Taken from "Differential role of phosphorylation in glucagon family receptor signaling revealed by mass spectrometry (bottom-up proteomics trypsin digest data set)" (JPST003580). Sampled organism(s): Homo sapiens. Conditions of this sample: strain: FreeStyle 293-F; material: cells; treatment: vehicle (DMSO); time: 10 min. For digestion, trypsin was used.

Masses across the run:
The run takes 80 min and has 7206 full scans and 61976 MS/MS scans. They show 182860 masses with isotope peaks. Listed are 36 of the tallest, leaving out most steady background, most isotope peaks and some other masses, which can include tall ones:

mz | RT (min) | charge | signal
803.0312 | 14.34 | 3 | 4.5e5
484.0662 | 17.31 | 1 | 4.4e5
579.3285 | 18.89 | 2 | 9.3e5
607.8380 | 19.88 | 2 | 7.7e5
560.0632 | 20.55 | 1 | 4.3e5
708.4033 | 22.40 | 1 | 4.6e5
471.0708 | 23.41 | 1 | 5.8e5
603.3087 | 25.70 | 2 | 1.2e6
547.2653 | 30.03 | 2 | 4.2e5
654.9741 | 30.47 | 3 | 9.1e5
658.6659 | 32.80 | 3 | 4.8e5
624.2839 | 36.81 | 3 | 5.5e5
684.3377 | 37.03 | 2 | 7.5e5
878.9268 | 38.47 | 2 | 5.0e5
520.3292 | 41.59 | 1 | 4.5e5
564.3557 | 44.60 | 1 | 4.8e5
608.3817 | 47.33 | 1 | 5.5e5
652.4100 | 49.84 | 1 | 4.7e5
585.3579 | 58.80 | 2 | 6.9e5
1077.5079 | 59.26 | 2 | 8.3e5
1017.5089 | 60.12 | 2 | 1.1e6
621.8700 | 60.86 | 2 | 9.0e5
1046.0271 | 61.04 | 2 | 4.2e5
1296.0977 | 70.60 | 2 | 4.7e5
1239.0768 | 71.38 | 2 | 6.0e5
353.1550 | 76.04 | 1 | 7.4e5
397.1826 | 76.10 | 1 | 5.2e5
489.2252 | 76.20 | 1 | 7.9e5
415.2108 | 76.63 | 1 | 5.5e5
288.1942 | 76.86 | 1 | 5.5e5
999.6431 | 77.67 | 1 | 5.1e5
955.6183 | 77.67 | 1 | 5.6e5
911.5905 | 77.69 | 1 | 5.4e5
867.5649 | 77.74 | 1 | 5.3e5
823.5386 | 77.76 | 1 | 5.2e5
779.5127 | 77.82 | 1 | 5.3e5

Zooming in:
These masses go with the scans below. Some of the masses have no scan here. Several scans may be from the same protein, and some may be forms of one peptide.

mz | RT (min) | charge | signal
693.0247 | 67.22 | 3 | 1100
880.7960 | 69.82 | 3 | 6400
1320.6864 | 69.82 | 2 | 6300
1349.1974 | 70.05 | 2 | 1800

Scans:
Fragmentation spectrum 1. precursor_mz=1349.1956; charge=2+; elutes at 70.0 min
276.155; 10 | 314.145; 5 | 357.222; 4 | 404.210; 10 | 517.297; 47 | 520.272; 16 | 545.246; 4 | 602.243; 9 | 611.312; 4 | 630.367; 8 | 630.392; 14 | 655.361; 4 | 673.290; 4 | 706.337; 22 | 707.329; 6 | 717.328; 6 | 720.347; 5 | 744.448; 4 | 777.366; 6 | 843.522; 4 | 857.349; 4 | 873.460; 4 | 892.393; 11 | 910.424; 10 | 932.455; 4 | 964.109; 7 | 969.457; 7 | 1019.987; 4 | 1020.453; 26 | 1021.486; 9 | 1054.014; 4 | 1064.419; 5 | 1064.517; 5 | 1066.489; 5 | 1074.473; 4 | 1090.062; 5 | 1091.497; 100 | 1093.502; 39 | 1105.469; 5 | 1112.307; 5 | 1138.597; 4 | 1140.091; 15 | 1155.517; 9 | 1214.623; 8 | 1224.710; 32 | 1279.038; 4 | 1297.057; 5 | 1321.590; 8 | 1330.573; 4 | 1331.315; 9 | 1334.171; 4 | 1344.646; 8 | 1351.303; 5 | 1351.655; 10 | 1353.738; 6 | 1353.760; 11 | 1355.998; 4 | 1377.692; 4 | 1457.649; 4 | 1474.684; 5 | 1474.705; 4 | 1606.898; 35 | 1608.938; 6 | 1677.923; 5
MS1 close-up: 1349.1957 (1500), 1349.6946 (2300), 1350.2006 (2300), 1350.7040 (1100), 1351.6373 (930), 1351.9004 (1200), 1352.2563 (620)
Match: (cam)-ITFTGEADQAPGVEPGDIVLLLQEK
Confidence in the match: 0.75
Protein: DnaJ homolog subfamily A member 2 (DNAJA2, O60884), if the peptide is right
Fragment ions:
276.155; 10 "y(2)" | 314.145; 5 "?" | 357.222; 4 "?" | 404.210; 10 "y(3)" | 517.297; 47 "y(4)" | 520.272; 16 "b(4)" | 545.246; 4 "?" | 602.243; 9 "?" | 611.312; 4 "?" | 630.367; 8 "?" | 630.392; 14 "y(5)" | 655.361; 4 "?" | 673.290; 4 "?" | 706.337; 22 "b(6)" | 707.329; 6 "?" | 717.328; 6 "?" | 720.347; 5 "?" | 744.448; 4 "?" | 777.366; 6 "b(7)" | 843.522; 4 "?" | 857.349; 4 "?" | 873.460; 4 "?" | 892.393; 11 "b(8)" | 910.424; 10 "?" | 932.455; 4 "?" | 964.109; 7 "?" | 969.457; 7 "?" | 1019.987; 4 "?" | 1020.453; 26 "b(9)" | 1021.486; 9 "?" | 1054.014; 4 "?" | 1064.419; 5 "?" | 1064.517; 5 "?" | 1066.489; 5 "?" | 1074.473; 4 "b(10)-NH3" | 1090.062; 5 "?" | 1091.497; 100 "b(10)" | 1093.502; 39 "?" | 1105.469; 5 "?" | 1112.307; 5 "?" | 1138.597; 4 "?" | 1140.091; 15 "y(22)^2+" | 1155.517; 9 "?" | 1214.623; 8 "?" | 1224.710; 32 "y(11)" | 1279.038; 4 "?" | 1297.057; 5 "?" | 1321.590; 8 "?" | 1330.573; 4 "?" | 1331.315; 9 "?" | 1334.171; 4 "?" | 1344.646; 8 "b(13)" | 1351.303; 5 "?" | 1351.655; 10 "?" | 1353.738; 6 "?" | 1353.760; 11 "y(12)" | 1355.998; 4 "?" | 1377.692; 4 "?" | 1457.649; 4 "?" | 1474.684; 5 "?" | 1474.705; 4 "?" | 1606.898; 35 "y(15)" | 1608.938; 6 "?" | 1677.923; 5 "y(16)"

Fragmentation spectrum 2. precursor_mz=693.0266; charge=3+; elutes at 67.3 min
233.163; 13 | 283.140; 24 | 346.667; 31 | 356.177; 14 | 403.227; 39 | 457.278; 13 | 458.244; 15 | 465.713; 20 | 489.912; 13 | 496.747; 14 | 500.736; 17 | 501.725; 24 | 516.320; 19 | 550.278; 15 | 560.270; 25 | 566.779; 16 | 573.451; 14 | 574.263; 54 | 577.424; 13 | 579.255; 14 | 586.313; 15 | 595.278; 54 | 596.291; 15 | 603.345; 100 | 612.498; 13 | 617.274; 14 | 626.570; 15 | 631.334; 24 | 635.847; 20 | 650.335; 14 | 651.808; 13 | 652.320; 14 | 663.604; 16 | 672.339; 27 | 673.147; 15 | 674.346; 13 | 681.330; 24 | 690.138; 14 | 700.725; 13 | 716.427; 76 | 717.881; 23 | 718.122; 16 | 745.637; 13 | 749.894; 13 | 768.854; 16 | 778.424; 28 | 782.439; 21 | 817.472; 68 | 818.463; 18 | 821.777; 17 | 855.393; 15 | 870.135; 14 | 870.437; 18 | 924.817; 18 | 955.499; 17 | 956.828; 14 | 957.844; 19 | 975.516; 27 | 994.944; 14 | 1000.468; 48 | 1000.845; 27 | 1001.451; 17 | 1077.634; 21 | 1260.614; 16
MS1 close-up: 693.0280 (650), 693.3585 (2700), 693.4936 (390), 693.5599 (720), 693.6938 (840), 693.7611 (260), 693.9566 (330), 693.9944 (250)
Match: (cam)-APFAAHGYGAFLTLSILDR
Confidence in the match: 0.55
Alternative assignments: APFAAH(cam)GYGAFLTLSILDR (confidence 0.15)
Same sequence; the site is what is uncertain.
Protein: Proteasome subunit beta type-2 (PSMB2, P49721), if the peptide is right
Fragment ions for the leading candidate:
233.163; 13 "?" | 283.140; 24 "?" | 346.667; 31 "?" | 356.177; 14 "?" | 403.227; 39 "y(3)" | 457.278; 13 "y(8)-NH3^2+" | 458.244; 15 "?" | 465.713; 20 "?" | 489.912; 13 "?" | 496.747; 14 "?" | 500.736; 17 "b(10)^2+" | 501.725; 24 "?" | 516.320; 19 "y(4)" | 550.278; 15 "?" | 560.270; 25 "?" | 566.779; 16 "?" | 573.451; 14 "?" | 574.263; 54 "b(11)^2+" | 577.424; 13 "?" | 579.255; 14 "?" | 586.313; 15 "y(5)-NH3" | 595.278; 54 "?" | 596.291; 15 "?" | 603.345; 100 "y(5)" | 612.498; 13 "?" | 617.274; 14 "?" | 626.570; 15 "?" | 631.334; 24 "?" | 635.847; 20 "?" | 650.335; 14 "?" | 651.808; 13 "?" | 652.320; 14 "b(6)" | 663.604; 16 "?" | 672.339; 27 "b(13)-H2O^2+" | 673.147; 15 "?" | 674.346; 13 "?" | 681.330; 24 "b(13)^2+" | 690.138; 14 "?" | 700.725; 13 "?" | 716.427; 76 "y(6)" | 717.881; 23 "?" | 718.122; 16 "?" | 745.637; 13 "?" | 749.894; 13 "?" | 768.854; 16 "?" | 778.424; 28 "?" | 782.439; 21 "?" | 817.472; 68 "y(7)" | 818.463; 18 "?" | 821.777; 17 "?" | 855.393; 15 "?" | 870.135; 14 "?" | 870.437; 18 "?" | 924.817; 18 "?" | 955.499; 17 "?" | 956.828; 14 "?" | 957.844; 19 "?" | 975.516; 27 "?" | 994.944; 14 "?" | 1000.468; 48 "b(10)" | 1000.845; 27 "?" | 1001.451; 17 "?" | 1077.634; 21 "y(9)" | 1260.614; 16 "b(12)"

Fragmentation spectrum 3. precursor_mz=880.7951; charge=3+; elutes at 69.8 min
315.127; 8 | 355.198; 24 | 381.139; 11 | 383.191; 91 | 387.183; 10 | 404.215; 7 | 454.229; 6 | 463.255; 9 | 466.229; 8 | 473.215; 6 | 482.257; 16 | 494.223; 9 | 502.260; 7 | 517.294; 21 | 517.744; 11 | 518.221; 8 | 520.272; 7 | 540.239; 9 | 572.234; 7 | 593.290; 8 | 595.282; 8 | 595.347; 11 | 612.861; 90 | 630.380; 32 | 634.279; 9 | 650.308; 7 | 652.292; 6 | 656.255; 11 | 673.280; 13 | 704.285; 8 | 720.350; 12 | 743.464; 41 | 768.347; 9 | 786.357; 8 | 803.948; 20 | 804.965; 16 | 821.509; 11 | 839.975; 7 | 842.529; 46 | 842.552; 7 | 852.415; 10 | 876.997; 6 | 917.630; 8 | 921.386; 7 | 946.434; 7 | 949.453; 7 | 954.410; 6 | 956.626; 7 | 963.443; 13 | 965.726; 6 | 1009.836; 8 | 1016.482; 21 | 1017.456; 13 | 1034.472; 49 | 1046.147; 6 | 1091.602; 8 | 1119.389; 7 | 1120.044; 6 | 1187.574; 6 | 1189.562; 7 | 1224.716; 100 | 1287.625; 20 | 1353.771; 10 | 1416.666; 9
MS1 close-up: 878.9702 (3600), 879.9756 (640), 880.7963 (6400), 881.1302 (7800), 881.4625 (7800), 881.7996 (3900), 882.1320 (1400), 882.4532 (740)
Match: ITFTGEADQAPGVEPGDIVLLLQEK
Confidence in the match: 0.99
Protein: DnaJ homolog subfamily A member 2 (DNAJA2, O60884)
Fragment ions:
315.127; 8 "internal ADQ" | 355.198; 24 "?" | 381.139; 11 "?" | 383.191; 91 "internal PGVE" | 387.183; 10 "y(3)-NH3" | 404.215; 7 "y(3)" | 454.229; 6 "?" | 463.255; 9 "b(4)" | 466.229; 8 "?" | 473.215; 6 "?" | 482.257; 16 "internal PGDIV" | 494.223; 9 "?" | 502.260; 7 "b(5)-H2O" | 517.294; 21 "y(4)" | 517.744; 11 "?" | 518.221; 8 "?" | 520.272; 7 "b(5)" | 540.239; 9 "?" | 572.234; 7 "?" | 593.290; 8 "?" | 595.282; 8 "?" | 595.347; 11 "internal PGDIVL" | 612.861; 90 "y(11)^2+" | 630.380; 32 "y(5)" | 634.279; 9 "?" | 650.308; 7 "?" | 652.292; 6 "?" | 656.255; 11 "?" | 673.280; 13 "?" | 704.285; 8 "?" | 720.350; 12 "b(7)" | 743.464; 41 "y(6)" | 768.347; 9 "?" | 786.357; 8 "?" | 803.948; 20 "y(15)^2+" | 804.965; 16 "?" | 821.509; 11 "?" | 839.975; 7 "?" | 842.529; 46 "y(7)" | 842.552; 7 "?" | 852.415; 10 "?" | 876.997; 6 "?" | 917.630; 8 "?" | 921.386; 7 "?" | 946.434; 7 "b(9)-NH3" | 949.453; 7 "?" | 954.410; 6 "?" | 956.626; 7 "?" | 963.443; 13 "b(9)" | 965.726; 6 "?" | 1009.836; 8 "?" | 1016.482; 21 "b(10)-H2O" | 1017.456; 13 "b(10)-NH3" | 1034.472; 49 "b(10)" | 1046.147; 6 "?" | 1091.602; 8 "?" | 1119.389; 7 "?" | 1120.044; 6 "?" | 1187.574; 6 "?" | 1189.562; 7 "?" | 1224.716; 100 "y(11)" | 1287.625; 20 "b(13)" | 1353.771; 10 "y(12)" | 1416.666; 9 "b(14)"

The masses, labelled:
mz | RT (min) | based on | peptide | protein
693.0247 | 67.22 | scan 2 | (cam)-APFAAHGYGAFLTLSILDR (uncertain) | PSMB2, if the peptide is right
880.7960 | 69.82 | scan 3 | ITFTGEADQAPGVEPGDIVLLLQEK | DNAJA2
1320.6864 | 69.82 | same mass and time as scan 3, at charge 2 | ITFTGEADQAPGVEPGDIVLLLQEK | DNAJA2
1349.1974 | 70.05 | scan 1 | (cam)-ITFTGEADQAPGVEPGDIVLLLQEK (uncertain) | DNAJA2, if the peptide is right